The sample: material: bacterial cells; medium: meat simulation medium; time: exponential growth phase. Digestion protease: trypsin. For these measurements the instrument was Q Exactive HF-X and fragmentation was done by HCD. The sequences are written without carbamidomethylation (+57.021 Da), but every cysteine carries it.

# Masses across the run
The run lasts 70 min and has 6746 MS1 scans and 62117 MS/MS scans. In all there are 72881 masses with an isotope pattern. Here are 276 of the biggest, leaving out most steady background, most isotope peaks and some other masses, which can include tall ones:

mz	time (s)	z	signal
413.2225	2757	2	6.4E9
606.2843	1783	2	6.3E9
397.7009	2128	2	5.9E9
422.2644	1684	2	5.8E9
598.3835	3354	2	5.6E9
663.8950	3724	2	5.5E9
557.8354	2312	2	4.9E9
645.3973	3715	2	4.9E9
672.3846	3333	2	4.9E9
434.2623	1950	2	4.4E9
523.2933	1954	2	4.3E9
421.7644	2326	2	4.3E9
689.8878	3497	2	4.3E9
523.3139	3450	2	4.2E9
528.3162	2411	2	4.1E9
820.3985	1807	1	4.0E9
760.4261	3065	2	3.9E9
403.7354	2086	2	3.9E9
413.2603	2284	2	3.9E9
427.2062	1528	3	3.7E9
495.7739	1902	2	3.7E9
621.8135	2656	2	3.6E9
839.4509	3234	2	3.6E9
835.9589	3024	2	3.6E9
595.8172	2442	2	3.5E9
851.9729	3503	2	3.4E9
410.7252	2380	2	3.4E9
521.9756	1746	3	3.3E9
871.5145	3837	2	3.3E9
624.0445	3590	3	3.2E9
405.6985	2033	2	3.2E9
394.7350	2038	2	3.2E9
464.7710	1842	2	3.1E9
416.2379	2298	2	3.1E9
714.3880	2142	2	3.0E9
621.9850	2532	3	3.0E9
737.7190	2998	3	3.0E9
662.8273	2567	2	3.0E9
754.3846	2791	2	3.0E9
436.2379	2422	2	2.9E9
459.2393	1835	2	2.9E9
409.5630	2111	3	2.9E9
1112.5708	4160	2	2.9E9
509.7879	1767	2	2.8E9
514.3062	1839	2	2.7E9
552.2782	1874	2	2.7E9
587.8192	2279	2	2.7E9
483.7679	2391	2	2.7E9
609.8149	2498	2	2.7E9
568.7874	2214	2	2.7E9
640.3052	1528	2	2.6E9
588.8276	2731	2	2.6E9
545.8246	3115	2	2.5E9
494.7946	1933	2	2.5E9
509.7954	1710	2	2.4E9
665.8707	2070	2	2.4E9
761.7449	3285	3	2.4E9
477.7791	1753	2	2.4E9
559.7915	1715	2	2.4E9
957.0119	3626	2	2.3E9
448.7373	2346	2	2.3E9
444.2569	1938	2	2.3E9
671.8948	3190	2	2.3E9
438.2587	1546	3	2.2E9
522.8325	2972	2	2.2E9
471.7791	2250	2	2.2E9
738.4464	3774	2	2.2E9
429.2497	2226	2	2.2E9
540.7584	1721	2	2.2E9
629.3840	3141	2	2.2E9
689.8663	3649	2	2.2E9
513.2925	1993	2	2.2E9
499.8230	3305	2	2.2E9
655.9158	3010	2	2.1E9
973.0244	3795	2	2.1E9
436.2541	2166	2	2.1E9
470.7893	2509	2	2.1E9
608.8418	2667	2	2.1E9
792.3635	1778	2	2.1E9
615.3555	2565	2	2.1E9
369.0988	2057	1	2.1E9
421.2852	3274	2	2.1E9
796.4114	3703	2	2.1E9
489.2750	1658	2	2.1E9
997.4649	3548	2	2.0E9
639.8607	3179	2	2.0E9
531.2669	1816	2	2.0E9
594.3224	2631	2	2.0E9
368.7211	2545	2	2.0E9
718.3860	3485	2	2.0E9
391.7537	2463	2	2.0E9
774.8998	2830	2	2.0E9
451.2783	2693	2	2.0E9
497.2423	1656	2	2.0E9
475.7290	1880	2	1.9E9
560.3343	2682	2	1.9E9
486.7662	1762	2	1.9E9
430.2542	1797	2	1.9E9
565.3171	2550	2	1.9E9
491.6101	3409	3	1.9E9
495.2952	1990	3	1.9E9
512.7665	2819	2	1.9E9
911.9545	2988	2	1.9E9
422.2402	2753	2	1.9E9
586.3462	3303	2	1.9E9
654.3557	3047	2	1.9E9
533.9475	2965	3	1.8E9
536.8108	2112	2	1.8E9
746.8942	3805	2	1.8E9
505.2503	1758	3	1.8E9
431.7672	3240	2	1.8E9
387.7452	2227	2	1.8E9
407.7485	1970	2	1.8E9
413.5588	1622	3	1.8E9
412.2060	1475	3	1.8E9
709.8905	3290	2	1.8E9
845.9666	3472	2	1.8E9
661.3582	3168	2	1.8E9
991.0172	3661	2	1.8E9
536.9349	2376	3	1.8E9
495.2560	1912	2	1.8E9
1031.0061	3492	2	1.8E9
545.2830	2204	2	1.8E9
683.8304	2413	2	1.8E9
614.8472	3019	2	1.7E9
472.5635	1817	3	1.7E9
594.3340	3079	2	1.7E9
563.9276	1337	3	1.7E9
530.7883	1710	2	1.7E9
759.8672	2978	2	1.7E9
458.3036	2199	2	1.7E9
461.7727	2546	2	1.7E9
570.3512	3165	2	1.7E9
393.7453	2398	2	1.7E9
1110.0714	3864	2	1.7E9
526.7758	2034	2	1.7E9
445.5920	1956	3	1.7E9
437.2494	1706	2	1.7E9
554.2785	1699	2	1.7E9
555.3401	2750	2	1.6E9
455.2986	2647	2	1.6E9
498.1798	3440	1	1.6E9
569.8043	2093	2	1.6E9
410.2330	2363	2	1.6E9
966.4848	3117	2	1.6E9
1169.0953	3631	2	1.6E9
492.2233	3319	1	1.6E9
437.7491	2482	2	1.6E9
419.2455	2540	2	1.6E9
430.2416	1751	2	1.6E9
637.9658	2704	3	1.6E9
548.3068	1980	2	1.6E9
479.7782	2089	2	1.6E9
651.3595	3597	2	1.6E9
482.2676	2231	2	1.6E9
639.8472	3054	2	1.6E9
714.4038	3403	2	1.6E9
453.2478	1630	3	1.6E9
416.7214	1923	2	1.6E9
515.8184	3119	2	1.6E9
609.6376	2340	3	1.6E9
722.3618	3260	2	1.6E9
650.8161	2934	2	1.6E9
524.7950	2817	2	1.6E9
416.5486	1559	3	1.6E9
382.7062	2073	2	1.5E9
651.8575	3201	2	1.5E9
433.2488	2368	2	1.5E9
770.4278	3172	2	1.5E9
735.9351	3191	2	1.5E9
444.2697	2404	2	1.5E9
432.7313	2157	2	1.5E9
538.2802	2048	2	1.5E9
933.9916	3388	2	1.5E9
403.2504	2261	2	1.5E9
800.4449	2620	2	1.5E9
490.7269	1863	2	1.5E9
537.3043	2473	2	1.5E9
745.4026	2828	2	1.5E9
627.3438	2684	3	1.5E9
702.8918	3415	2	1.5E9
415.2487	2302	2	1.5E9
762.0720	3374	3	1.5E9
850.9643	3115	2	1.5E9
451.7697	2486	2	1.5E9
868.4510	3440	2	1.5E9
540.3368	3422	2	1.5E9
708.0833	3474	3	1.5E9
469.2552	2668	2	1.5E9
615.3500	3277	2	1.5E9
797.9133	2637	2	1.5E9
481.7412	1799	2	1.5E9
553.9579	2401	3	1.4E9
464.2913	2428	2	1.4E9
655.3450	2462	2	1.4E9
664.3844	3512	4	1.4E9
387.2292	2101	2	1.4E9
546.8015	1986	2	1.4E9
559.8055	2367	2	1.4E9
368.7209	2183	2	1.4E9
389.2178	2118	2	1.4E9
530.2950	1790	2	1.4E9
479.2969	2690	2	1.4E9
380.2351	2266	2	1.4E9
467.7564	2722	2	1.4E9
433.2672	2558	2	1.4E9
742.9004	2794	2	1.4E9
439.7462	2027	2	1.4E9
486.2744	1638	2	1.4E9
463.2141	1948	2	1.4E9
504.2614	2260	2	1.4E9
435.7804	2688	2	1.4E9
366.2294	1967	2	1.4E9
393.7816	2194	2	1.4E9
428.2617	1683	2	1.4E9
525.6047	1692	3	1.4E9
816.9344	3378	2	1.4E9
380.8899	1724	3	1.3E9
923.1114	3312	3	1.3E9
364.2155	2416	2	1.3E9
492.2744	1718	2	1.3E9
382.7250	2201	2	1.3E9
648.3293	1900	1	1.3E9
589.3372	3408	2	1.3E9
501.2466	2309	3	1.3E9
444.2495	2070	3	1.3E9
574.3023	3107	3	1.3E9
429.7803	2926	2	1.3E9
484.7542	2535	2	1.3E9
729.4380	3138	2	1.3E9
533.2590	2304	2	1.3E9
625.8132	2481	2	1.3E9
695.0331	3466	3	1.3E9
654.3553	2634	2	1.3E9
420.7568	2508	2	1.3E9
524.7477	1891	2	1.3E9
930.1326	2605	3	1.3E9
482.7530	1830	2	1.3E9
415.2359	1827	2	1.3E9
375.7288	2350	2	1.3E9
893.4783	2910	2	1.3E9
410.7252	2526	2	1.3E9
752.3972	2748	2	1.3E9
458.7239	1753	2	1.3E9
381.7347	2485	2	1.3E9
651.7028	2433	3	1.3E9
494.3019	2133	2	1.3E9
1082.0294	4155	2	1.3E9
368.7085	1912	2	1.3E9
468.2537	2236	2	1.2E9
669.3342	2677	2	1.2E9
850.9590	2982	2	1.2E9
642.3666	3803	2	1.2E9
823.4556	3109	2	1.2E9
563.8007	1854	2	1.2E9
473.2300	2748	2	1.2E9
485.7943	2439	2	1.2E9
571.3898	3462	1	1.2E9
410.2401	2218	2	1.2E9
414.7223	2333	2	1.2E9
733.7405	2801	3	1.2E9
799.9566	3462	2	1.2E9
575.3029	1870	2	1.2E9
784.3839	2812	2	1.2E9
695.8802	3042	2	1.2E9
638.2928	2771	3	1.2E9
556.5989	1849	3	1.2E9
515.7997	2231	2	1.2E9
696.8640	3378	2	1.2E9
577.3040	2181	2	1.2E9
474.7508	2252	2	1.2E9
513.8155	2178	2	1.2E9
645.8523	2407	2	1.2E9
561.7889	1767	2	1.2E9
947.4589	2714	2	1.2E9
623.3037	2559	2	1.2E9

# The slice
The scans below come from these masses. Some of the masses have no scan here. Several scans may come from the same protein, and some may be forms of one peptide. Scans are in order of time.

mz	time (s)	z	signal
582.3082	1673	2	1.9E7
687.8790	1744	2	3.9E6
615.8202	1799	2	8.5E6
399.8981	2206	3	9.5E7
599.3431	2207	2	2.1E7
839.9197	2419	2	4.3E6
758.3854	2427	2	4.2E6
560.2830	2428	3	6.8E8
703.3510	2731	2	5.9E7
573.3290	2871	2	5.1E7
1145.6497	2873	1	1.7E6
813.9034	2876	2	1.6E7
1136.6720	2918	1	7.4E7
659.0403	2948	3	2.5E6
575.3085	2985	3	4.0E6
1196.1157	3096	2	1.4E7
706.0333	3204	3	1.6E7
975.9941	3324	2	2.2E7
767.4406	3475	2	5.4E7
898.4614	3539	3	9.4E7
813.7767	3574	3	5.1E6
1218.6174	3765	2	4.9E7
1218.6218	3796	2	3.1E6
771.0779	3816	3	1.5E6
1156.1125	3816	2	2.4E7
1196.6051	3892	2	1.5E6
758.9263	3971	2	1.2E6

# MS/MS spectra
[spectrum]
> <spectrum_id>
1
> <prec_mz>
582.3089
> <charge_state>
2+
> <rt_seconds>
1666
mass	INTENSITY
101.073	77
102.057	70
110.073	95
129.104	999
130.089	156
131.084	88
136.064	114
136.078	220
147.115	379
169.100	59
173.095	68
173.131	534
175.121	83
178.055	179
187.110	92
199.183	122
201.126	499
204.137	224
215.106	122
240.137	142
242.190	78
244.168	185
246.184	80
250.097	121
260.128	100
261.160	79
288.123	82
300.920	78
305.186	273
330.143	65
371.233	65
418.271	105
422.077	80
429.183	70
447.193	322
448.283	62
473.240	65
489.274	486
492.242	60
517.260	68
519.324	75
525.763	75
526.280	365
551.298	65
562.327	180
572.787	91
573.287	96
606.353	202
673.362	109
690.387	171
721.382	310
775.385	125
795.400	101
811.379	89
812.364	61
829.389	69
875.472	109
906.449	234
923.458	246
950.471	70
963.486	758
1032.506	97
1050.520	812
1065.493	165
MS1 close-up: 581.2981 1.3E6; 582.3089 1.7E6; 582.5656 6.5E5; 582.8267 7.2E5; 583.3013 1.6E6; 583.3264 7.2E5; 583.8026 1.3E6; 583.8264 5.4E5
Rank 1: ISGGQDSTLTGK 99%
Protein: NH(3)-dependent NAD(+) synthetase (nadE, A0A7Z8D0T2)
Labelled peaks:
ion	m/z
Imm-Q	101.073
y_1-H2O	129.104
y_1-NH3	130.089
y_1	147.115
a_2	173.131
y_2-NH3	187.110
b_2	201.126
y_2	204.137
b_3-H2O	240.137
y_3	305.186
SGGQ internal	330.143
y_4	418.271
y_10-H2O^2+	473.240
y_5	519.324
y_11^2+	525.763
y_6	606.353
y_7	721.382
y_10	963.486
y_11-H2O	1032.506
y_11	1050.520

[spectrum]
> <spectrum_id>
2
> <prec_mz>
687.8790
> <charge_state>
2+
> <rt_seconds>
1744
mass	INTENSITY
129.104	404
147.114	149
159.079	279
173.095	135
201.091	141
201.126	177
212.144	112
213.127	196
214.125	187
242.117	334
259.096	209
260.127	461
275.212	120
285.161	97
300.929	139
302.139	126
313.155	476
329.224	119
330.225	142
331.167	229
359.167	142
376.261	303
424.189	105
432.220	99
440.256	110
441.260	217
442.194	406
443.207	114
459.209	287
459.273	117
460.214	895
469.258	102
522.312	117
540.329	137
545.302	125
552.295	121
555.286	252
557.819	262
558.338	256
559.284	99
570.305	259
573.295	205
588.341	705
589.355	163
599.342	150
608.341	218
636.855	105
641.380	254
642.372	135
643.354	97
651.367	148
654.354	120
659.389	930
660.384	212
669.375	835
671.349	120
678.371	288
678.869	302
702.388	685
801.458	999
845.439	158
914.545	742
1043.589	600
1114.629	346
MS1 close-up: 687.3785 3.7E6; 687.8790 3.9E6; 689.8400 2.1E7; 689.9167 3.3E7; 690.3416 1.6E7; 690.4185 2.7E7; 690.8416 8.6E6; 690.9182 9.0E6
Rank 1: no peptide assigned

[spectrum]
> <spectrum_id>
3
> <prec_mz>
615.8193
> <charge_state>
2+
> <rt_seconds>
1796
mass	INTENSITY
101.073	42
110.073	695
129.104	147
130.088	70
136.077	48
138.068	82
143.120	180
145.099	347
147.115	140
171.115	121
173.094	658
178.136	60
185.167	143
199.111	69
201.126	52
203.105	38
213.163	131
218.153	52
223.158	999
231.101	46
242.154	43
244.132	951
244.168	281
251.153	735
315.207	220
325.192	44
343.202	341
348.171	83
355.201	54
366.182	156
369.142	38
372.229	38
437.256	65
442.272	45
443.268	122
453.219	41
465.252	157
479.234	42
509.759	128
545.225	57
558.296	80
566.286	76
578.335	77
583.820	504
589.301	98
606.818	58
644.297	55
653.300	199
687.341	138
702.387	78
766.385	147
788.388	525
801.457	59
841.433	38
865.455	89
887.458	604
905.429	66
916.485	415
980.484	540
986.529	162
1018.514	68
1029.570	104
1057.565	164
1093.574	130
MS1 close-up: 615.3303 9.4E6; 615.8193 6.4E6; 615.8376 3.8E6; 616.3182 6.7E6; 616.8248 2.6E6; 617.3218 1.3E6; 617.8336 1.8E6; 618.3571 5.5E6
Rank 1: HIDVISSGGM[Oxidation]AK 99%
Protein: RNA-binding protein (CKN69_02510, A0A5F0MY46)
Labelled peaks:
ion	m/z
Imm-H	110.073
y_1-H2O	129.104
y_1-NH3	130.088
y_1	147.115
y_2-NH3	201.126
y_2	218.153
a_2	223.158
b_2	251.153
b_3-H2O	348.171
b_3	366.182
a_4	437.256
b_4	465.252
y_5	479.234
b_5	578.335
parent-CH4SO^2+	583.820
y_7-CH4SO	589.301
parent-H2O^2+	606.818
y_7	653.300
y_8-CH4SO	702.387
y_8	766.385
y_9-CH4SO	801.457
y_9	865.455
y_10-CH4SO	916.485
y_10	980.484
y_11-CH4SO	1029.570
y_11	1093.574
Likely also present: TAAVVTEDAQPK [z=2] - b_2 173.094, b_3 244.132, y_2 244.168, b_4 343.202, y_3 372.229, b_5 442.272, y_4 443.268, y_5 558.296, y_6 687.341, y_7 788.388, y_8 887.458, y_9 986.529, y_10 1057.565

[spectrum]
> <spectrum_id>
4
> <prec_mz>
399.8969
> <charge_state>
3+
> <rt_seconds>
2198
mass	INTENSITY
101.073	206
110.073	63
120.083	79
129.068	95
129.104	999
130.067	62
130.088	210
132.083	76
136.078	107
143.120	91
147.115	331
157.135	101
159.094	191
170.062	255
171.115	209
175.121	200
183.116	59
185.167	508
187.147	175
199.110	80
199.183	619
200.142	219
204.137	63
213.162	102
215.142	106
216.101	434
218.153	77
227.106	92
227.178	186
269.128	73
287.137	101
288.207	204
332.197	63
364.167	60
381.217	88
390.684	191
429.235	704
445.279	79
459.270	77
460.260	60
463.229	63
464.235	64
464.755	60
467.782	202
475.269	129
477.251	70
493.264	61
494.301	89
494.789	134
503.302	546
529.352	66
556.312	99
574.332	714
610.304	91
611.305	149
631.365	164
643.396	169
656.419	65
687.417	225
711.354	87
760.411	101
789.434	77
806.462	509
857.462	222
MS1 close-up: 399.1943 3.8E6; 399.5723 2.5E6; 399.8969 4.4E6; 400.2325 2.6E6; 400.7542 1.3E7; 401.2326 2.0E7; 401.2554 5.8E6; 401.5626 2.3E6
Rank 1: VLGAPEHLYAK 99%
Protein: NH(3)-dependent NAD(+) synthetase (nadE, A0A7Z8D0T2)
Labelled peaks:
ion	m/z
Imm-H	110.073
y_1-H2O	129.104
y_1-NH3	130.088
Imm-Y	136.078
y_1	147.115
a_2	185.167
y_2-H2O	200.142
b_2	213.162
y_2	218.153
PEH internal	364.167
y_3	381.217
y_7^2+	429.235
y_8^2+	464.755
PEHL internal	477.251
y_9^2+	493.264
y_4	494.301
y_5	631.365
PEHLYA internal	711.354
y_6	760.411
y_7	857.462

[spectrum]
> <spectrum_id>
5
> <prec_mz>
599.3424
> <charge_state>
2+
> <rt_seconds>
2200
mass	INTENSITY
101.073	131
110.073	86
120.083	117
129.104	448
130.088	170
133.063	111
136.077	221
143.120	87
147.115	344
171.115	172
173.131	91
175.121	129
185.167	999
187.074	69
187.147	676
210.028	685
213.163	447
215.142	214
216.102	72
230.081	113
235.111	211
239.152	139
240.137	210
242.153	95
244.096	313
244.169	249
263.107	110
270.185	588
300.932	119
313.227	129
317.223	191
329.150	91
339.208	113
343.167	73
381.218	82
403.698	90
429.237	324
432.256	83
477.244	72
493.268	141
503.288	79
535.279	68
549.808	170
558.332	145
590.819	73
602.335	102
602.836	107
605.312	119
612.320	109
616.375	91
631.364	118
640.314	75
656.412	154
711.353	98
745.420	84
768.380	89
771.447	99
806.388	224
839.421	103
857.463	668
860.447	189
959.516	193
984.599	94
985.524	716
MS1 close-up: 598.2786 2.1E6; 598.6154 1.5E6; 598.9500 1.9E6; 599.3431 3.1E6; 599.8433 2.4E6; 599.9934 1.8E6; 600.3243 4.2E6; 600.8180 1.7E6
The same neutral mass as scan 4, in a different charge state and at about the same time. Recurring here: scan 4's b_2, y_1, y_3, y_5, y_7, y_7^2+ and y_9^2+.
Rank 1: VLGAPEHLYAK 99%
Protein: NH(3)-dependent NAD(+) synthetase (nadE, A0A7Z8D0T2)
Labelled peaks:
ion	m/z
Imm-H	110.073
y_1-H2O	129.104
y_1-NH3	130.088
Imm-Y	136.077
LG-CO internal	143.120
y_1	147.115
LG internal	171.115
a_2	185.167
b_2	213.163
YA internal	235.111
LGA internal	242.153
b_3	270.185
LGAP internal	339.208
y_3	381.218
y_7^2+	429.237
y_9^2+	493.268
y_10^2+	549.808
y_5	631.364
PEHLY internal	640.314
PEHLYA internal	711.353
y_7	857.463
y_9	985.524

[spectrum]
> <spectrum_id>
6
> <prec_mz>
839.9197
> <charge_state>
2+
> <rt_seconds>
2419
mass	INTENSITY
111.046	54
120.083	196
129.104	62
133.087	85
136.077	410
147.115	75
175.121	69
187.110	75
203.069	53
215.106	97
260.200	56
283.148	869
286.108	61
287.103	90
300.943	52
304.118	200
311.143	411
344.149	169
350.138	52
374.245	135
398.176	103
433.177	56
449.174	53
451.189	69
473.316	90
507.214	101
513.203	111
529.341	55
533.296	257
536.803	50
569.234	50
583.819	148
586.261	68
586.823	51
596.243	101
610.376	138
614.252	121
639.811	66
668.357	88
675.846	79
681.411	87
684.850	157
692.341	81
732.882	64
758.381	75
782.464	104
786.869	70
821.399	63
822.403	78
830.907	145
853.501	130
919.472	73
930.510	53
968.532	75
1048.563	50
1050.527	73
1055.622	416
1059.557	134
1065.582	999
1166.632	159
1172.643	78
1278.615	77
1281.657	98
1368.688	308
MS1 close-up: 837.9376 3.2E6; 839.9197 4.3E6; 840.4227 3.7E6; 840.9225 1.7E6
Rank 1: YFSDTPDATAHVNLK 99%
Protein: Ribosome hibernation promoting factor (raiA, A0A2R7ZYR9)
Labelled peaks:
ion	m/z
Imm-F	120.083
y_1-H2O	129.104
Imm-Y	136.077
y_1	147.115
SD internal	203.069
y_2	260.200
a_2	283.148
SDT-H2O internal	286.108
SDT internal	304.118
b_2	311.143
FSD internal	350.138
y_3	374.245
b_3	398.176
FSDT internal	451.189
y_4	473.316
b_4	513.203
y_10^2+	533.296
y_11^2+	583.819
a_5	586.261
b_5-H2O	596.243
y_5	610.376
b_5	614.252
y_13-H2O^2+	675.846
y_6	681.411
y_13^2+	684.850
y_14^2+	758.381
y_7	782.464
parent-H2O^2+	830.907
y_8	853.501
y_9	968.532
y_10-NH3	1048.563
y_10	1065.582
y_11	1166.632
y_12	1281.657
y_13	1368.688
Likely also present: DVEYIEDDKQGVIR [z=2] - y_1 175.121, b_2 215.106, b_3 344.149, b_4 507.214, y_8 930.510, y_9 1059.557, y_10 1172.643

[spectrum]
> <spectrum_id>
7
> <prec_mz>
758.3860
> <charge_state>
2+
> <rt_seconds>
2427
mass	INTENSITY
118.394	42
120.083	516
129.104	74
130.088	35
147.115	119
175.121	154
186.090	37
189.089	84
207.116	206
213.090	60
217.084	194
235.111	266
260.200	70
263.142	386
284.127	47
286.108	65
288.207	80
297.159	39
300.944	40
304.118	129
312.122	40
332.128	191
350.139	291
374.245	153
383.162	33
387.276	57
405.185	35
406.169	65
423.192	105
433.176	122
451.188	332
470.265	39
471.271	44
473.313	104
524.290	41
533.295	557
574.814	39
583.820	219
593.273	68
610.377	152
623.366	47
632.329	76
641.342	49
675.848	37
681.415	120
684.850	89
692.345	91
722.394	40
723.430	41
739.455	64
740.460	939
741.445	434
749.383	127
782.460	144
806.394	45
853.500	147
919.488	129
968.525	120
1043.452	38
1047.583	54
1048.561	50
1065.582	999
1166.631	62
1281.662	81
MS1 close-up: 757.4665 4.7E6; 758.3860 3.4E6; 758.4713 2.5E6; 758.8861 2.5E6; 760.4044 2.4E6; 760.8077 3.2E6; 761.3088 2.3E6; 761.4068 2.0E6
Relative to scan 6, the neutral mass is about 163.07 Da lighter. Recurring here: that scan's y_8, y_9, y_10, y_10^2+, y_11, y_11^2+, y_12 and y_13^2+. Moved by the same mass: scan 6's b_3 to 235.111 (b_2 here), b_4 to 350.139 (b_3 here), b_5 to 451.188 (b_4 here).
Rank 1: FSDTPDATAHVNLK 99%
Protein: Ribosome hibernation promoting factor (raiA, A0A2R7ZYR9)
Labelled peaks:
ion	m/z
Imm-F	120.083
y_1-H2O	129.104
y_1-NH3	130.088
y_1	147.115
DT-CO internal	189.089
a_2	207.116
PD internal	213.090
DT internal	217.084
b_2	235.111
y_2	260.200
PDA internal	284.127
SDT-H2O internal	286.108
SDT internal	304.118
b_3-H2O	332.128
b_3	350.139
y_3	374.245
a_4	423.192
b_4-H2O	433.176
b_4	451.188
y_4	473.313
y_10-H2O^2+	524.290
y_10^2+	533.295
y_11-H2O^2+	574.814
y_11^2+	583.820
PDATAH internal	593.273
y_5	610.377
y_12-H2O^2+	632.329
y_13-H2O^2+	675.848
y_6	681.415
y_13^2+	684.850
parent-H2O^2+	749.383
y_7	782.460
y_8	853.500
y_9	968.525
b_10	1043.452
y_10-NH3	1048.561
y_10	1065.582
y_11	1166.631
y_12	1281.662

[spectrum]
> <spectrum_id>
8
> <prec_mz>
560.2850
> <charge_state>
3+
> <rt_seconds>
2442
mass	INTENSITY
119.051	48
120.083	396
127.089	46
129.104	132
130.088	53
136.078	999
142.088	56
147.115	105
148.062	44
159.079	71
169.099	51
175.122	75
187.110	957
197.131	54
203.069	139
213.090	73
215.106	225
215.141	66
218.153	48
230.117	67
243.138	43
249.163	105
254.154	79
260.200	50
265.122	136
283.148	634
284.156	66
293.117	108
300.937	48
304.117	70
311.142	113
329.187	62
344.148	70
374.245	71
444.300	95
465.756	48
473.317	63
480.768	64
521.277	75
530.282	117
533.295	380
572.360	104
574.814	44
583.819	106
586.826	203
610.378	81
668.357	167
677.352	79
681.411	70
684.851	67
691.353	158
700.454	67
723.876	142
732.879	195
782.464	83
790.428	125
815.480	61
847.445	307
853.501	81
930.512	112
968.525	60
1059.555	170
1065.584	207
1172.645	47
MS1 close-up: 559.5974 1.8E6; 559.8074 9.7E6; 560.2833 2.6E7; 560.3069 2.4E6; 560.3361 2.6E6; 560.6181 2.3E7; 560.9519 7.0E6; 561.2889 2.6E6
The same neutral mass as scan 6, in a different charge state and at about the same time. Shared peaks include that scan's y_6, y_7, y_8, y_9, y_10, y_10^2+, y_11^2+ and y_13^2+.
Rank 1: YFSDTPDATAHVNLK 99%
Protein: Ribosome hibernation promoting factor (raiA, A0A2R7ZYR9)
Labelled peaks:
ion	m/z
Imm-F	120.083
y_1-H2O	129.104
y_1-NH3	130.088
Imm-Y	136.078
y_1	147.115
SD internal	203.069
PD internal	213.090
y_2	260.200
a_2	283.148
SDT internal	304.117
b_2	311.142
y_3	374.245
y_4	473.317
y_10^2+	533.295
y_11-H2O^2+	574.814
y_11^2+	583.819
y_5	610.378
y_6	681.411
y_13^2+	684.851
y_7	782.464
y_8	853.501
y_9	968.525
y_10	1065.584

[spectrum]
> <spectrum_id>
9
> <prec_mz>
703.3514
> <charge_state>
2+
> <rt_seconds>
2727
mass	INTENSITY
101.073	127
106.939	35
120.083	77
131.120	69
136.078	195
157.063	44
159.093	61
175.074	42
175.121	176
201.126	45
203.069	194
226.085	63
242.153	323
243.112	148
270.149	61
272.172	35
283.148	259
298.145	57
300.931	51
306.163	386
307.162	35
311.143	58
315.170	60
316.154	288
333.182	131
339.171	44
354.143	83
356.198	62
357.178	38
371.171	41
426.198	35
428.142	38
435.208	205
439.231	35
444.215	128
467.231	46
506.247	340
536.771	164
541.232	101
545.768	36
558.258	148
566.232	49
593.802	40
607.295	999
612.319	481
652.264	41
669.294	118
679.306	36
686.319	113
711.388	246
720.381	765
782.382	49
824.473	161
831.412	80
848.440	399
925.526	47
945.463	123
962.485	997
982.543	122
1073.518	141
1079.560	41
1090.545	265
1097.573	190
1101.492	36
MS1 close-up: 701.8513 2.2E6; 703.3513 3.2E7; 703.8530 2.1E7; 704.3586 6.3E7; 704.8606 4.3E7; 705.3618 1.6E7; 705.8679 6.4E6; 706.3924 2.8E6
Rank 1: SDLQNQITAEMR 99%
Protein: NH(3)-dependent NAD(+) synthetase (nadE, A0A7Z8D0T2)
Labelled peaks:
ion	m/z
Imm-Q	101.073
a_2	175.074
y_1	175.121
b_2	203.069
LQ internal	242.153
QN internal	243.112
b_3-H2O	298.145
y_2	306.163
b_3	316.154
LQN internal	356.198
QNQ internal	371.171
y_3	435.208
b_4	444.215
y_4	506.247
y_9-H2O^2+	536.771
b_5-NH3	541.232
b_5	558.258
y_10-NH3^2+	593.802
y_5	607.295
b_6-NH3	669.294
b_6	686.319
y_6	720.381
b_7-NH3	782.382
y_7-NH3	831.412
y_7	848.440
y_8-NH3	945.463
y_8	962.485
y_9-NH3	1073.518
y_9	1090.545

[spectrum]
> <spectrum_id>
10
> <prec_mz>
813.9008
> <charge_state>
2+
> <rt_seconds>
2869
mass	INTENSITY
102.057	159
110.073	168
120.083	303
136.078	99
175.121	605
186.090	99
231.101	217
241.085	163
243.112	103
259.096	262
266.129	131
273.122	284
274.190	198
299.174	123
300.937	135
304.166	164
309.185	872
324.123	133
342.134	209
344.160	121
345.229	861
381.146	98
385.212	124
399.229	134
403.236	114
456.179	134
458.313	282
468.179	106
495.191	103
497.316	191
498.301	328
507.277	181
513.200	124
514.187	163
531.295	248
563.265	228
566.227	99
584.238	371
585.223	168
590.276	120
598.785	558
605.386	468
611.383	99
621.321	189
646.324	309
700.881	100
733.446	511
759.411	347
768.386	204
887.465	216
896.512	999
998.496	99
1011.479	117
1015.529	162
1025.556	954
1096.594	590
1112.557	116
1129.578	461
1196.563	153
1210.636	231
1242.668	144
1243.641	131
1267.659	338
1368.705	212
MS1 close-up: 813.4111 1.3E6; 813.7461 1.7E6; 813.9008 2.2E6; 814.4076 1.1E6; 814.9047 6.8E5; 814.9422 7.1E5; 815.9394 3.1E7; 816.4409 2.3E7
Rank 1: EETGNAEYQFIAVR 99%
Protein: NH(3)-dependent NAD(+) synthetase (nadE, A0A7Z8D0T2)
Labelled peaks:
ion	m/z
a_1	102.057
Imm-F	120.083
Imm-Y	136.078
y_1	175.121
NA internal	186.090
a_2	231.101
b_2-H2O	241.085
GNA internal	243.112
b_2	259.096
TGN internal	273.122
y_2	274.190
b_3-H2O	342.134
TGNA internal	344.160
y_3	345.229
y_4	458.313
b_5-H2O	513.200
b_5-NH3	514.187
b_6-H2O	584.238
b_6-NH3	585.223
y_5	605.386
y_6	733.446
y_7	896.512
y_8	1025.556
y_9	1096.594
y_10	1210.636
y_11	1267.659
y_12	1368.705

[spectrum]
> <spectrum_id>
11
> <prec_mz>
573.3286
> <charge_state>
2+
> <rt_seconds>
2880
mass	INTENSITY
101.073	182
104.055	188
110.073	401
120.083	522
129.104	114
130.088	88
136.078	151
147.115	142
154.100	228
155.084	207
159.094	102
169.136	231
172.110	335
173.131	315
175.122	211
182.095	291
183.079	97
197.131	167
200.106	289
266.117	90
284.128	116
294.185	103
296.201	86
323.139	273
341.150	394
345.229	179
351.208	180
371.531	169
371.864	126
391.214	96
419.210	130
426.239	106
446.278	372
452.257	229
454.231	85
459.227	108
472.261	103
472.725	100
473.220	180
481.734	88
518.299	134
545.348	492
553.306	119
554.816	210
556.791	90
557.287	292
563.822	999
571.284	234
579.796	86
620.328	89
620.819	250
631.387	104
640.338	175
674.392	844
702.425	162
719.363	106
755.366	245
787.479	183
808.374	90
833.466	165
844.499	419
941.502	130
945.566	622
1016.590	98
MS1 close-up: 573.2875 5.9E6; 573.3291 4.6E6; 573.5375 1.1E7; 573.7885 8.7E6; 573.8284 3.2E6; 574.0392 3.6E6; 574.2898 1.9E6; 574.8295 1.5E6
Rank 1: LAQMAITELR 90%
Protein: a variant or close relative of NH(3)-dependent NAD(+) synthetase (nadE, A0A7Z8D0T2)
Labelled peaks:
ion	m/z
Imm-Q	101.073
Imm-M	104.055
y_1	175.122
y_8-H2O^2+	472.261
y_4	518.299
y_5	631.387
y_6	702.425
y_7	833.466
Likely also present: QGIHPEYHPVVFMDSTTGFK [z=4] - y_1 147.115, y_2 294.185, y_3 351.208, y_4 452.257, y_5 553.306, y_6 640.338, y_7 755.366

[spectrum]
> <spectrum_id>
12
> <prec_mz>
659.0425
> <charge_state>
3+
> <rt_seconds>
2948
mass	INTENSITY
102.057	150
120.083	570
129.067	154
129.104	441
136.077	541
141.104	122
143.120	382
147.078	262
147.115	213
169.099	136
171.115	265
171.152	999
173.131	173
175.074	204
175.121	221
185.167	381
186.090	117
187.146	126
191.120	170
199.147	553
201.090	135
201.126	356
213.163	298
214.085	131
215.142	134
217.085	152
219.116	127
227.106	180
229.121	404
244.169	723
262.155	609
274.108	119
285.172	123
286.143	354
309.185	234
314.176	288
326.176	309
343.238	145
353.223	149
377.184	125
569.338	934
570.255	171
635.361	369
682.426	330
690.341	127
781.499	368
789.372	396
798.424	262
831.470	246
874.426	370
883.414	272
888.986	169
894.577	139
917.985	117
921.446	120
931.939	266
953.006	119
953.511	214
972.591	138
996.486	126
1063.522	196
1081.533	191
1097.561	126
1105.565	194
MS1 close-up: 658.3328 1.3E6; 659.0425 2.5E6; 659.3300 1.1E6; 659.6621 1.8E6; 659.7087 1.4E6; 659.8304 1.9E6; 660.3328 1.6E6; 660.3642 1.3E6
Rank 1: VVDPDKNDPTIVIPEVPK 90%
Protein: WxL domain-containing protein (CKN69_04390, A0A7Z8D1A5)
Labelled peaks:
ion	m/z
Imm-E	102.057
y_1-H2O	129.104
y_1	147.115
a_2	171.152
b_2	199.147
y_2	244.169
y_5^2+	285.172
b_3	314.176
PEV internal	326.176
y_3	343.238
y_5	569.338
y_6	682.426
y_7	781.499
y_15^2+	831.470
y_16^2+	888.986
y_8	894.577
b_10-H2O	1063.522
b_10	1081.533

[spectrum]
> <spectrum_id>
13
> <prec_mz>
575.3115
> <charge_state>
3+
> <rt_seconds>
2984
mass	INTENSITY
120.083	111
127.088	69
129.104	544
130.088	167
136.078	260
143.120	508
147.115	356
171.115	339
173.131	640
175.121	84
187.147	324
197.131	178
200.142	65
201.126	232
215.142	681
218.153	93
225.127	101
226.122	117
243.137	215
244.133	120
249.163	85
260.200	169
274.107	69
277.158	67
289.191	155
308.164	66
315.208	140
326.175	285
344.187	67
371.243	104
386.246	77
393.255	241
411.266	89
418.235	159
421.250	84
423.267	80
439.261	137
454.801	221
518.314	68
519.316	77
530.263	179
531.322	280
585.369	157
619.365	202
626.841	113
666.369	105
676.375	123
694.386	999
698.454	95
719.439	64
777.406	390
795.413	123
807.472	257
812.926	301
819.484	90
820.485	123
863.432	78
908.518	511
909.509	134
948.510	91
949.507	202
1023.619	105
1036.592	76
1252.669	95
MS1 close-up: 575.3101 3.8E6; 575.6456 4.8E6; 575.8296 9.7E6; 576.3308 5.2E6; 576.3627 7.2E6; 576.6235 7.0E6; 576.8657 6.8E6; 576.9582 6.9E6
Rank 1: VASDVSEKIEGWYLK 99%
Protein: NH(3)-dependent NAD(+) synthetase (nadE, A0A7Z8D0T2)
Labelled peaks:
ion	m/z
y_1-H2O	129.104
y_1-NH3	130.088
Imm-Y	136.078
a_2	143.120
y_1	147.115
b_2	171.115
y_2	260.200
ASD internal	274.107
y_3	423.267
y_10^2+	626.841
y_5	666.369
y_11^2+	676.375
y_13^2+	777.406
y_6	795.413
y_14^2+	812.926
y_8	1036.592
y_10	1252.669
Likely also present: ELTIYIEAAK [z=2] - y_2 218.153, b_2 243.137, y_3 289.191, b_3 344.187, y_4 418.235, y_5 531.322, y_6 694.386, y_7 807.472, y_8 908.518

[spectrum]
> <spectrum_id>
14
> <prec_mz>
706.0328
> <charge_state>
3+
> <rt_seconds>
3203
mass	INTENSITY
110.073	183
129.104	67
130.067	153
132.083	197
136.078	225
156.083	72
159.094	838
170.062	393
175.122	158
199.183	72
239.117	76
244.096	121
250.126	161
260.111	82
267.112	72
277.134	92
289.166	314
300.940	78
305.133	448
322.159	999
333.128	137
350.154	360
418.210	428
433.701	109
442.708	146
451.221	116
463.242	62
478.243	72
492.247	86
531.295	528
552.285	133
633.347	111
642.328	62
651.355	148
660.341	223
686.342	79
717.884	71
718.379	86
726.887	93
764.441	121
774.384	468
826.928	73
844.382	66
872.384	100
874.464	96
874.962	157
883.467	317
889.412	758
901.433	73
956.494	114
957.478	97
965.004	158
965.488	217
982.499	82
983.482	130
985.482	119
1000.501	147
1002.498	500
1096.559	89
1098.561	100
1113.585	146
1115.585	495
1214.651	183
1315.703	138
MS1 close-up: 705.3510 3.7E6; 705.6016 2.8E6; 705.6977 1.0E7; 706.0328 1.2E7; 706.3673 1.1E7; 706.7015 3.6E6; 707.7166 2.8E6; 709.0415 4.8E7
Rank 1: WYLAEHTVLLDNEIENR selected as M+1 99%
Protein: RNA-binding protein (CKN69_02510, A0A5F0MY46)
Labelled peaks:
ion	m/z
Imm-H	110.073
Imm-Y	136.078
Imm-W	159.094
y_1	175.122
HT internal	239.117
NE internal	244.096
EH internal	267.112
y_2	289.166
a_2	322.159
b_2	350.154
y_3	418.210
b_7^2+	451.221
b_3	463.242
y_4	531.295
y_5-H2O	642.328
y_5	660.341
y_12-H2O^2+	717.884
y_12-NH3^2+	718.379
y_12^2+	726.887
y_6	774.384
y_14^2+	826.928
y_7-NH3	872.384
y_15-H2O^2+	874.464
y_15-NH3^2+	874.962
y_15^2+	883.467
y_7	889.412
b_7	901.433
y_16-NH3^2+	956.494
y_16^2+	965.004
b_8-H2O	982.499
b_8	1000.501
y_8	1002.498
y_9-NH3	1098.561
b_9	1113.585
y_9	1115.585
y_10	1214.651
y_11	1315.703

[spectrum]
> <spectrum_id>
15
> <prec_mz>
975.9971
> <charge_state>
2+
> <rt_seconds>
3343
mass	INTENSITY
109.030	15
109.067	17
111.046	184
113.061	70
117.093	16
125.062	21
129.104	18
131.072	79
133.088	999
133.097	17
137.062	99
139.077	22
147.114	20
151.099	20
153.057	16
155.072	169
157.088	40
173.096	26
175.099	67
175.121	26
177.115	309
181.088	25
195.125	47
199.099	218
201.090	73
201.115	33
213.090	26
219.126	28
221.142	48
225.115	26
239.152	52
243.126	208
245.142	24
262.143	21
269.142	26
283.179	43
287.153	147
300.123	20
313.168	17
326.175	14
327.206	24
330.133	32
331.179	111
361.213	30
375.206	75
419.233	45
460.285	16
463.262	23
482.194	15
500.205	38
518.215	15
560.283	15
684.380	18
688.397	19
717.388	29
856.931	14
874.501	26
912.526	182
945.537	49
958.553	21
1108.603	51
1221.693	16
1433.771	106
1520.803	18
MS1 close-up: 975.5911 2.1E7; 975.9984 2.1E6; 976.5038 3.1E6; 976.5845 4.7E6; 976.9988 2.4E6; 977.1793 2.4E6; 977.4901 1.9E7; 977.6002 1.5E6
Rank 1: AEETSPDLYASVDLVVDK 90%
Protein: Ribosome hibernation promoting factor (raiA, A0A2R7ZYR9)
Labelled peaks:
ion	m/z
y_1-H2O	129.104
y_1	147.114
a_2	173.096
b_2	201.090
y_2	262.143
b_3	330.133
y_3	361.213
y_4	460.285
b_5-H2O	500.205
b_5	518.215
y_6	688.397
y_13^2+	717.388
y_8	874.501
y_9	945.537
y_10	1108.603
y_11	1221.693
y_13	1433.771
y_14	1520.803

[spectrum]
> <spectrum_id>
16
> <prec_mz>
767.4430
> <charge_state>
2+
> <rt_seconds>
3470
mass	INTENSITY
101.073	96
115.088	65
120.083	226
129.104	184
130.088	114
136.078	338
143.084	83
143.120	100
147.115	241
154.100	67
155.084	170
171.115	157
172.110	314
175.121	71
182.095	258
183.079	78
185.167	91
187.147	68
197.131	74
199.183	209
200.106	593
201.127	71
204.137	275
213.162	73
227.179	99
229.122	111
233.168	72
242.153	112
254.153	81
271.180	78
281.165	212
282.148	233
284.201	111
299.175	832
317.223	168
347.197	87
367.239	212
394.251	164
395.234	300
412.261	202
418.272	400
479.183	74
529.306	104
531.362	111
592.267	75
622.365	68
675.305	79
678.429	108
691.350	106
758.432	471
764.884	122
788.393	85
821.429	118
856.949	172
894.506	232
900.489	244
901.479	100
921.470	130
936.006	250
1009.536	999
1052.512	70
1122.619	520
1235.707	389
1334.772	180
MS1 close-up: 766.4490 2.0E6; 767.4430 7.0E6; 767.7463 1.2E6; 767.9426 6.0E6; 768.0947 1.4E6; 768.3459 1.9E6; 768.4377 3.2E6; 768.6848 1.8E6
Rank 1: QAVLIDSEFITLGK 99%
Protein: RNA-binding protein (CKN69_02510, A0A5F0MY46)
Labelled peaks:
ion	m/z
a_1	101.073
Imm-F	120.083
y_1-H2O	129.104
y_1-NH3	130.088
AV-CO internal	143.120
y_1	147.115
AV internal	171.115
a_2	172.110
b_2-H2O	182.095
b_2-NH3	183.079
VL-CO internal	185.167
LI-CO internal	199.183
b_2	200.106
ID-CO internal	201.127
y_2	204.137
VL internal	213.162
LI internal	227.179
ID internal	229.122
a_3	271.180
b_3-H2O	281.165
b_3-NH3	282.148
AVL internal	284.201
b_3	299.175
y_3	317.223
b_4-H2O	394.251
b_4-NH3	395.234
b_4	412.261
y_4	418.272
DSEF internal	479.183
y_5	531.362
b_6-H2O	622.365
y_6	678.429
parent-H2O^2+	758.432
y_8	894.506
y_9	1009.536
y_10	1122.619
y_11	1235.707
y_12	1334.772

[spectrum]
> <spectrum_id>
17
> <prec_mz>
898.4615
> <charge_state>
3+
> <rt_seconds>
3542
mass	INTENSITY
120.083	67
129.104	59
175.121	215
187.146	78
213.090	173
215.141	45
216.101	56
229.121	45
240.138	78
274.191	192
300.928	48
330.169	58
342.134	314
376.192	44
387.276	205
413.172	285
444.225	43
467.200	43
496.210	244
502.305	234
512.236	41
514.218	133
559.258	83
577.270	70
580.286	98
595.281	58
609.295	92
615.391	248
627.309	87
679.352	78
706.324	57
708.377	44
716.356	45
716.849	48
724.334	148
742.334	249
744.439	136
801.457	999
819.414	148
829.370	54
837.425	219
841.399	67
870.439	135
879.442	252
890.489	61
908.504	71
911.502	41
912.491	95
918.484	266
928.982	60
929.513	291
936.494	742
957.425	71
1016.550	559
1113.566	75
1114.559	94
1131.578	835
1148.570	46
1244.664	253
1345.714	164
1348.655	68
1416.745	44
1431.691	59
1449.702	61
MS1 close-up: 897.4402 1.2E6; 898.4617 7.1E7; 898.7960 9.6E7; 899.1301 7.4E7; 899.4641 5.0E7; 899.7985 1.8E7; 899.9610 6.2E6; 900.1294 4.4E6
Rank 1: EKGFDFIVPDEATLDSQGELDIVR 99%
Protein: Ribosome hibernation promoting factor (raiA, A0A2R7ZYR9)
Labelled peaks:
ion	m/z
Imm-F	120.083
y_1	175.121
TL-CO internal	187.146
PD internal	213.090
TL internal	215.141
SQ internal	216.101
LD internal	229.121
b_2-H2O	240.138
y_2	274.191
TLD internal	330.169
PDE internal	342.134
DFI internal	376.192
y_3	387.276
PDEA internal	413.172
b_4-H2O	444.225
GFDF internal	467.200
y_4	502.305
PDEAT internal	514.218
b_5-H2O	559.258
b_5	577.270
y_5	615.391
PDEATL internal	627.309
b_6-H2O	706.324
b_13-H2O^2+	716.356
b_13-NH3^2+	716.849
b_6	724.334
y_6	744.439
y_7	801.457
b_7-H2O	819.414
b_7	837.425
y_16-H2O^2+	870.439
y_16^2+	879.442
a_8	908.504
y_8-H2O	911.502
y_8-NH3	912.491
b_8-H2O	918.484
y_17^2+	928.982
y_8	929.513
b_8	936.494
y_9	1016.550
y_10-H2O	1113.566
y_10-NH3	1114.559
y_10	1131.578
b_10	1148.570
y_11	1244.664
y_12	1345.714
b_12	1348.655
y_13	1416.745
b_13-H2O	1431.691
b_13	1449.702

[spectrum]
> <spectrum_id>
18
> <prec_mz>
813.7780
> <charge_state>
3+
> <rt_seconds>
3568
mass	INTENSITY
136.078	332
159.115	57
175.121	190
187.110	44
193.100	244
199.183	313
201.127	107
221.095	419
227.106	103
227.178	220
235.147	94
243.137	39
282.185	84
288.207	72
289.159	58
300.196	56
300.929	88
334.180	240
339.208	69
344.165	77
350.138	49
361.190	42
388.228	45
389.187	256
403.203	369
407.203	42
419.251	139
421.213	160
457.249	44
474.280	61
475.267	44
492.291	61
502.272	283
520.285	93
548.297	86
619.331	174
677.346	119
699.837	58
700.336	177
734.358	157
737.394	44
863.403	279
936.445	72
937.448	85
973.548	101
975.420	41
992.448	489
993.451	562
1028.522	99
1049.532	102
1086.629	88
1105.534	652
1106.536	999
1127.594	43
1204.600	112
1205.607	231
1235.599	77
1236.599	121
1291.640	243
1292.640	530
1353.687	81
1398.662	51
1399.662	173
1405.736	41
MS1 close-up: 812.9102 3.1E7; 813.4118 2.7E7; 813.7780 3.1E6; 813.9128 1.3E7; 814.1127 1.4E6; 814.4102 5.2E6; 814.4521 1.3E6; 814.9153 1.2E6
Rank 1: KIYPGSVVEIPEVGSFFVQSEK 60%
Protein: RNA-binding protein (CKN69_02510, A0A5F0MY46), if the peptide is right
Labelled peaks:
ion	m/z
Imm-Y	136.078
b_3-NH3	388.228
y_12^2+	677.346
y_6	737.394
b_9	973.548
y_9	1028.522
b_10	1086.629
y_10	1127.594
y_12	1353.687
Likely also present: GYISVLEEDAEMIR [z=2] - y_1 175.121, b_2 221.095, y_2 288.207, b_3 334.180, y_3 419.251, b_4 421.213, b_5 520.285, y_4 548.297, y_5 619.331, y_6 734.358, y_7 863.403, y_8 992.448, y_9 1105.534, y_10 1204.600, y_11 1291.640

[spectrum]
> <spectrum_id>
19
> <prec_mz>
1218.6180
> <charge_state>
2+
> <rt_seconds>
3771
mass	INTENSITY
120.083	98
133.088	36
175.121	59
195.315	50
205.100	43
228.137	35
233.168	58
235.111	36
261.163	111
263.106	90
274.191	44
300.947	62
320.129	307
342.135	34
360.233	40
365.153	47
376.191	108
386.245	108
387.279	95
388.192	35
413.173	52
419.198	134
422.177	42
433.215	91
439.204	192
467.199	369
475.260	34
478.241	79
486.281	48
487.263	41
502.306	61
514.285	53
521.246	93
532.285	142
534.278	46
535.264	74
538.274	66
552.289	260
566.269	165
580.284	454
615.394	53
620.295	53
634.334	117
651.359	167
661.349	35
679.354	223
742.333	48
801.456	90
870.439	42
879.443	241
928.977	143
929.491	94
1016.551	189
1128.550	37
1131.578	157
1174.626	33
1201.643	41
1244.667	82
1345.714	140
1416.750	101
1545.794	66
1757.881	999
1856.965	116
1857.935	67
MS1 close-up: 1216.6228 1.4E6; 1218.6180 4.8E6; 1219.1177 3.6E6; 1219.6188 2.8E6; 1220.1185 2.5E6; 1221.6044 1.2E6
Against scan 17, this peptide measures about 257.14 Da lighter. Recurring here: scan 17's y_7, y_9, y_10, y_11, y_12, y_13, y_16^2+ and y_17^2+. Shifted by that mass: that scan's b_5 to 320.129 (b_3 here), b_6 to 467.199 (b_4 here), b_7 to 580.284 (b_5 here), b_8 to 679.354 (b_6 here).
Rank 1: GFDFIVPDEATLDSQGELDIVR 99%
Protein: Ribosome hibernation promoting factor (raiA, A0A2R7ZYR9)
Labelled peaks:
ion	m/z
Imm-F	120.083
y_1	175.121
b_2	205.100
FI-CO internal	233.168
FD-CO internal	235.111
FI internal	261.163
FD internal	263.106
y_2	274.191
b_3	320.129
PDE internal	342.135
FIV internal	360.233
DFI internal	376.191
y_3	387.279
PDEA internal	413.173
a_4	439.204
b_4	467.199
DFIV internal	475.260
y_4	502.306
a_5	552.289
b_5	580.284
y_5	615.394
a_6	651.359
b_6-H2O	661.349
b_6	679.354
y_7	801.456
y_16-H2O^2+	870.439
y_16^2+	879.443
y_17^2+	928.977
y_9	1016.551
y_10	1131.578
y_11	1244.667
y_12	1345.714
y_13	1416.750
y_14	1545.794
y_16	1757.881
y_17	1856.965

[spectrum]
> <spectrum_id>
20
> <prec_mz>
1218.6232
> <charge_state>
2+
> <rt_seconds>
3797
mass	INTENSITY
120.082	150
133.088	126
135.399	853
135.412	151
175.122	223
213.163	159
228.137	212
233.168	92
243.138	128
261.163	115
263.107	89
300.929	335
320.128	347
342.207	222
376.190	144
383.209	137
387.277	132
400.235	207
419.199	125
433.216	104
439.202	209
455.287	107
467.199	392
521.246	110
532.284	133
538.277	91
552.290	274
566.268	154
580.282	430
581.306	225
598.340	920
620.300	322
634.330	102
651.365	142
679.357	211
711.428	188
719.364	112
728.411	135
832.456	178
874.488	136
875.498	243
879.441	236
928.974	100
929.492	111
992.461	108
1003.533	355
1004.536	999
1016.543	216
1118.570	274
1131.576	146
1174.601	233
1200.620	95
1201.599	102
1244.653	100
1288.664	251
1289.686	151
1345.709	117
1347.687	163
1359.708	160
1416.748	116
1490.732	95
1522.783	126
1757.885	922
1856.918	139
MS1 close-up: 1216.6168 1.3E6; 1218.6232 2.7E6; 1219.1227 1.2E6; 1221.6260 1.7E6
The same precursor as scan 19 and at about the same time. Shared peaks include that scan's y_9, y_10, y_11, y_12, y_13, y_16, y_16^2+ and y_17^2+.
Rank 1: GFDFIVPDEATLDSQGELDIVR 99%
Protein: Ribosome hibernation promoting factor (raiA, A0A2R7ZYR9)
Labelled peaks:
ion	m/z
Imm-F	120.082
y_1	175.122
b_3	320.128
LDI internal	342.207
DFI internal	376.190
y_3	387.277
a_4	439.202
b_4	467.199
a_5	552.290
b_5	580.282
b_6	679.357
y_16^2+	879.441
y_17^2+	928.974
y_9	1016.543
y_10	1131.576
y_11	1244.653
y_12	1345.709
y_13	1416.748
y_16	1757.885
y_17	1856.918

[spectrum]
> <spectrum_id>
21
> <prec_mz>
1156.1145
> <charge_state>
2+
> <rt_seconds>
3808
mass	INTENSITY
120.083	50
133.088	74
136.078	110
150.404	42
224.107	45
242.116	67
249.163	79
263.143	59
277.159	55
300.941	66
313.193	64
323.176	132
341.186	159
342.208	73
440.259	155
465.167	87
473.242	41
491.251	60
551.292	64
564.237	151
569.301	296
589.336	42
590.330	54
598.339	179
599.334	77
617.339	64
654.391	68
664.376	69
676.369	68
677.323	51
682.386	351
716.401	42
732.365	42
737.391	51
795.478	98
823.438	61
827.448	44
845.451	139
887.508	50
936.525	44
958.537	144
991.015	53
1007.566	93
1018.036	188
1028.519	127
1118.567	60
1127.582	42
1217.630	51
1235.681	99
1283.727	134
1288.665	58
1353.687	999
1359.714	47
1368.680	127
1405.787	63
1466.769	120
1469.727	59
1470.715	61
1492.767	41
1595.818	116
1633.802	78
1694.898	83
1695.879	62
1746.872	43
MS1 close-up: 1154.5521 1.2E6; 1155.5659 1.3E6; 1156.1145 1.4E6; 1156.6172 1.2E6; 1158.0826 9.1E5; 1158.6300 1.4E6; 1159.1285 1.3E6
Rank 1: IYPGSVVEIPEVGSFFVQSEK 90%
Protein: RNA-binding protein (CKN69_02510, A0A5F0MY46)
Labelled peaks:
ion	m/z
Imm-F	120.083
Imm-Y	136.078
PGS-H2O internal	224.107
PGS internal	242.116
a_2	249.163
b_2	277.159
PGSV internal	341.186
VEI internal	342.208
PGSVV internal	440.259
y_4-H2O	473.242
y_4	491.251
PGSVVE internal	569.301
b_6	617.339
b_7	716.401
y_6	737.391
b_8-H2O	827.448
b_8	845.451
b_9	958.537
y_19^2+	1018.036
y_9	1028.519
y_10	1127.582
y_12	1353.687
y_13	1466.769
y_14	1595.818
y_15	1694.898

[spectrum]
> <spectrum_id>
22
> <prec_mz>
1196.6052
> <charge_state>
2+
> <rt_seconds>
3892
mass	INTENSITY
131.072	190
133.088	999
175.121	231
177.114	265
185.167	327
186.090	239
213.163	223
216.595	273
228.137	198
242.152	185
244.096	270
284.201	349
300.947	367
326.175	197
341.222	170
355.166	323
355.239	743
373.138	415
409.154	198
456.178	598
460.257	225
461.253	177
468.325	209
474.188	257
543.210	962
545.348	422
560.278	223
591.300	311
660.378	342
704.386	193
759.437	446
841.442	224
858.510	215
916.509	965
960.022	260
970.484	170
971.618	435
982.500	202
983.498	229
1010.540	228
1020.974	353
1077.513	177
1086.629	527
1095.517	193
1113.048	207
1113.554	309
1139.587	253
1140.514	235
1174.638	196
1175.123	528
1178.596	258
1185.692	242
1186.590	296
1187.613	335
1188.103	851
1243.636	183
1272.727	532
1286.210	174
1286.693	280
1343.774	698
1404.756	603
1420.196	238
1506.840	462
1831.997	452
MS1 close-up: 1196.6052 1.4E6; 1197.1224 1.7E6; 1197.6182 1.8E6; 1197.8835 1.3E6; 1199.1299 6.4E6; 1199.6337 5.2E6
Rank 1: [Carbamyl]-AEETSPDLYASVDLVVDKLER 90%
Protein: Ribosome hibernation promoting factor (raiA, A0A2R7ZYR9)
Labelled peaks:
ion	m/z
y_1	175.121
LV-CO internal	185.167
LV internal	213.163
b_2	244.096
PDL internal	326.175
b_3	373.138
b_4-H2O	456.178
b_4	474.188
b_5-H2O	543.210
y_4	545.348
PDLYA internal	560.278
y_5	660.378
y_6	759.437
y_7	858.510
y_16^2+	916.509
y_17^2+	960.022
y_8	971.618
y_18^2+	1010.540
y_9	1086.629
y_20^2+	1139.587
y_10	1185.692
parent-H2O^2+	1187.613
parent-NH3^2+	1188.103
y_11	1272.727
y_12	1343.774
y_13	1506.840
y_16	1831.997

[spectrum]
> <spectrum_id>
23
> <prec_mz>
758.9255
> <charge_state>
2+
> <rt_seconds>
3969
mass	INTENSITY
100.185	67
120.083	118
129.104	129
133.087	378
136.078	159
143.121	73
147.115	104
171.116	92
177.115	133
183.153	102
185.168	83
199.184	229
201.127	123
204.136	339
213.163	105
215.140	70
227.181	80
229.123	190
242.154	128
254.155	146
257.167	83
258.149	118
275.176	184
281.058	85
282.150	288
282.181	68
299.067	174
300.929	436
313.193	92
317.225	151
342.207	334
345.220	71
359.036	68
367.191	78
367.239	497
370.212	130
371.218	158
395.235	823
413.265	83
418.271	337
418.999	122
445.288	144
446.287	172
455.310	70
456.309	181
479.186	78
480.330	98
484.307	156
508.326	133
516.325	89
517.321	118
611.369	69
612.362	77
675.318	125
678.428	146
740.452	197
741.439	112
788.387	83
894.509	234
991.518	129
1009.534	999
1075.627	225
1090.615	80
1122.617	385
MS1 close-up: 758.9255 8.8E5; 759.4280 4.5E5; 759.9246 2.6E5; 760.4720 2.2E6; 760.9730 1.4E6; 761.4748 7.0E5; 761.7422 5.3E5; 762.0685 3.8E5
Compared with scan 16, this peptide measures about 17.03 Da lighter. The peaks in common include scan 16's y_1, y_2, y_3, y_4, y_6, y_8, y_9 and y_10. Shifted by that mass: that scan's b_4 to 395.235.
Rank 1: [Gln->pyro-Glu]-QAVLIDSEFITLGK 99%
Protein: RNA-binding protein (CKN69_02510, A0A5F0MY46)
Labelled peaks:
ion	m/z
Imm-F	120.083
y_1-H2O	129.104
y_1	147.115
y_2	204.136
a_3	254.155
b_3	282.150
y_3	317.225
LID internal	342.207
a_4	367.239
b_4	395.235
y_4	418.271
DSEF internal	479.186
b_5	508.326
y_6	678.428
y_8	894.509
y_9-H2O	991.518
y_9	1009.534
y_10	1122.617

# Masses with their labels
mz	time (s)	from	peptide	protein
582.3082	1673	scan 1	ISGGQDSTLTGK	nadE
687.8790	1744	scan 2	no label	-
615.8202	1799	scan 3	HIDVISSGGM[Oxidation]AK	RNA-binding protein (A0A5F0MY46)
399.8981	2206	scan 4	VLGAPEHLYAK	nadE
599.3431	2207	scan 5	VLGAPEHLYAK	nadE
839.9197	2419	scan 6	YFSDTPDATAHVNLK	raiA
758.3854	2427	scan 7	FSDTPDATAHVNLK	raiA
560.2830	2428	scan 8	YFSDTPDATAHVNLK	raiA
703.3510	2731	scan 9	SDLQNQITAEMR	nadE
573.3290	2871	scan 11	LAQMAITELR	a variant or close relative of nadE
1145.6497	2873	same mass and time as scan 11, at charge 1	LAQMAITELR	a variant or close relative of nadE
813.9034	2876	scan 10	EETGNAEYQFIAVR	nadE
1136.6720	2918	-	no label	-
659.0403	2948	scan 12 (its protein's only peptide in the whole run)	VVDPDKNDPTIVIPEVPK	WxL domain-containing protein (A0A7Z8D1A5) (rests on one peptide)
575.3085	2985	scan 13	VASDVSEKIEGWYLK	nadE
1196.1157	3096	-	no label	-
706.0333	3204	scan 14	WYLAEHTVLLDNEIENR selected as M+1	RNA-binding protein (A0A5F0MY46)
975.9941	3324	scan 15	AEETSPDLYASVDLVVDK	raiA
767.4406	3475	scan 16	QAVLIDSEFITLGK	RNA-binding protein (A0A5F0MY46)
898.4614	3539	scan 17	EKGFDFIVPDEATLDSQGELDIVR	raiA
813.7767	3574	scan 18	KIYPGSVVEIPEVGSFFVQSEK (uncertain)	RNA-binding protein (A0A5F0MY46), if the peptide is right
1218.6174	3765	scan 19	GFDFIVPDEATLDSQGELDIVR	raiA
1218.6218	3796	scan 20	GFDFIVPDEATLDSQGELDIVR	raiA
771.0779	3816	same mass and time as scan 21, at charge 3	IYPGSVVEIPEVGSFFVQSEK	RNA-binding protein (A0A5F0MY46)
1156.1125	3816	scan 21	IYPGSVVEIPEVGSFFVQSEK	RNA-binding protein (A0A5F0MY46)
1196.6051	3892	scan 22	[Carbamyl]-AEETSPDLYASVDLVVDKLER	raiA
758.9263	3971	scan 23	[Gln->pyro-Glu]-QAVLIDSEFITLGK	RNA-binding protein (A0A5F0MY46)

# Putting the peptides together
- Scans 1, 4, 5, 9, 10, 11 and 13: 6 peptides of NH(3)-dependent NAD(+) synthetase (nadE, A0A7Z8D0T2) or of its close relatives.
- Scans 3, 14, 16, 21 and 23: 4 peptides of RNA-binding protein (CKN69_02510, A0A5F0MY46). These scans cover residues 3-16, 20-48 and 53-73 of its 80 residues. Scan 18 may belong here too.
- Scans 6, 7, 8, 15, 17, 19, 20 and 22: 6 peptides of Ribosome hibernation promoting factor (raiA, A0A2R7ZYR9). These scans cover residues 31-45, 67-87 and 102-125 of its 178 residues.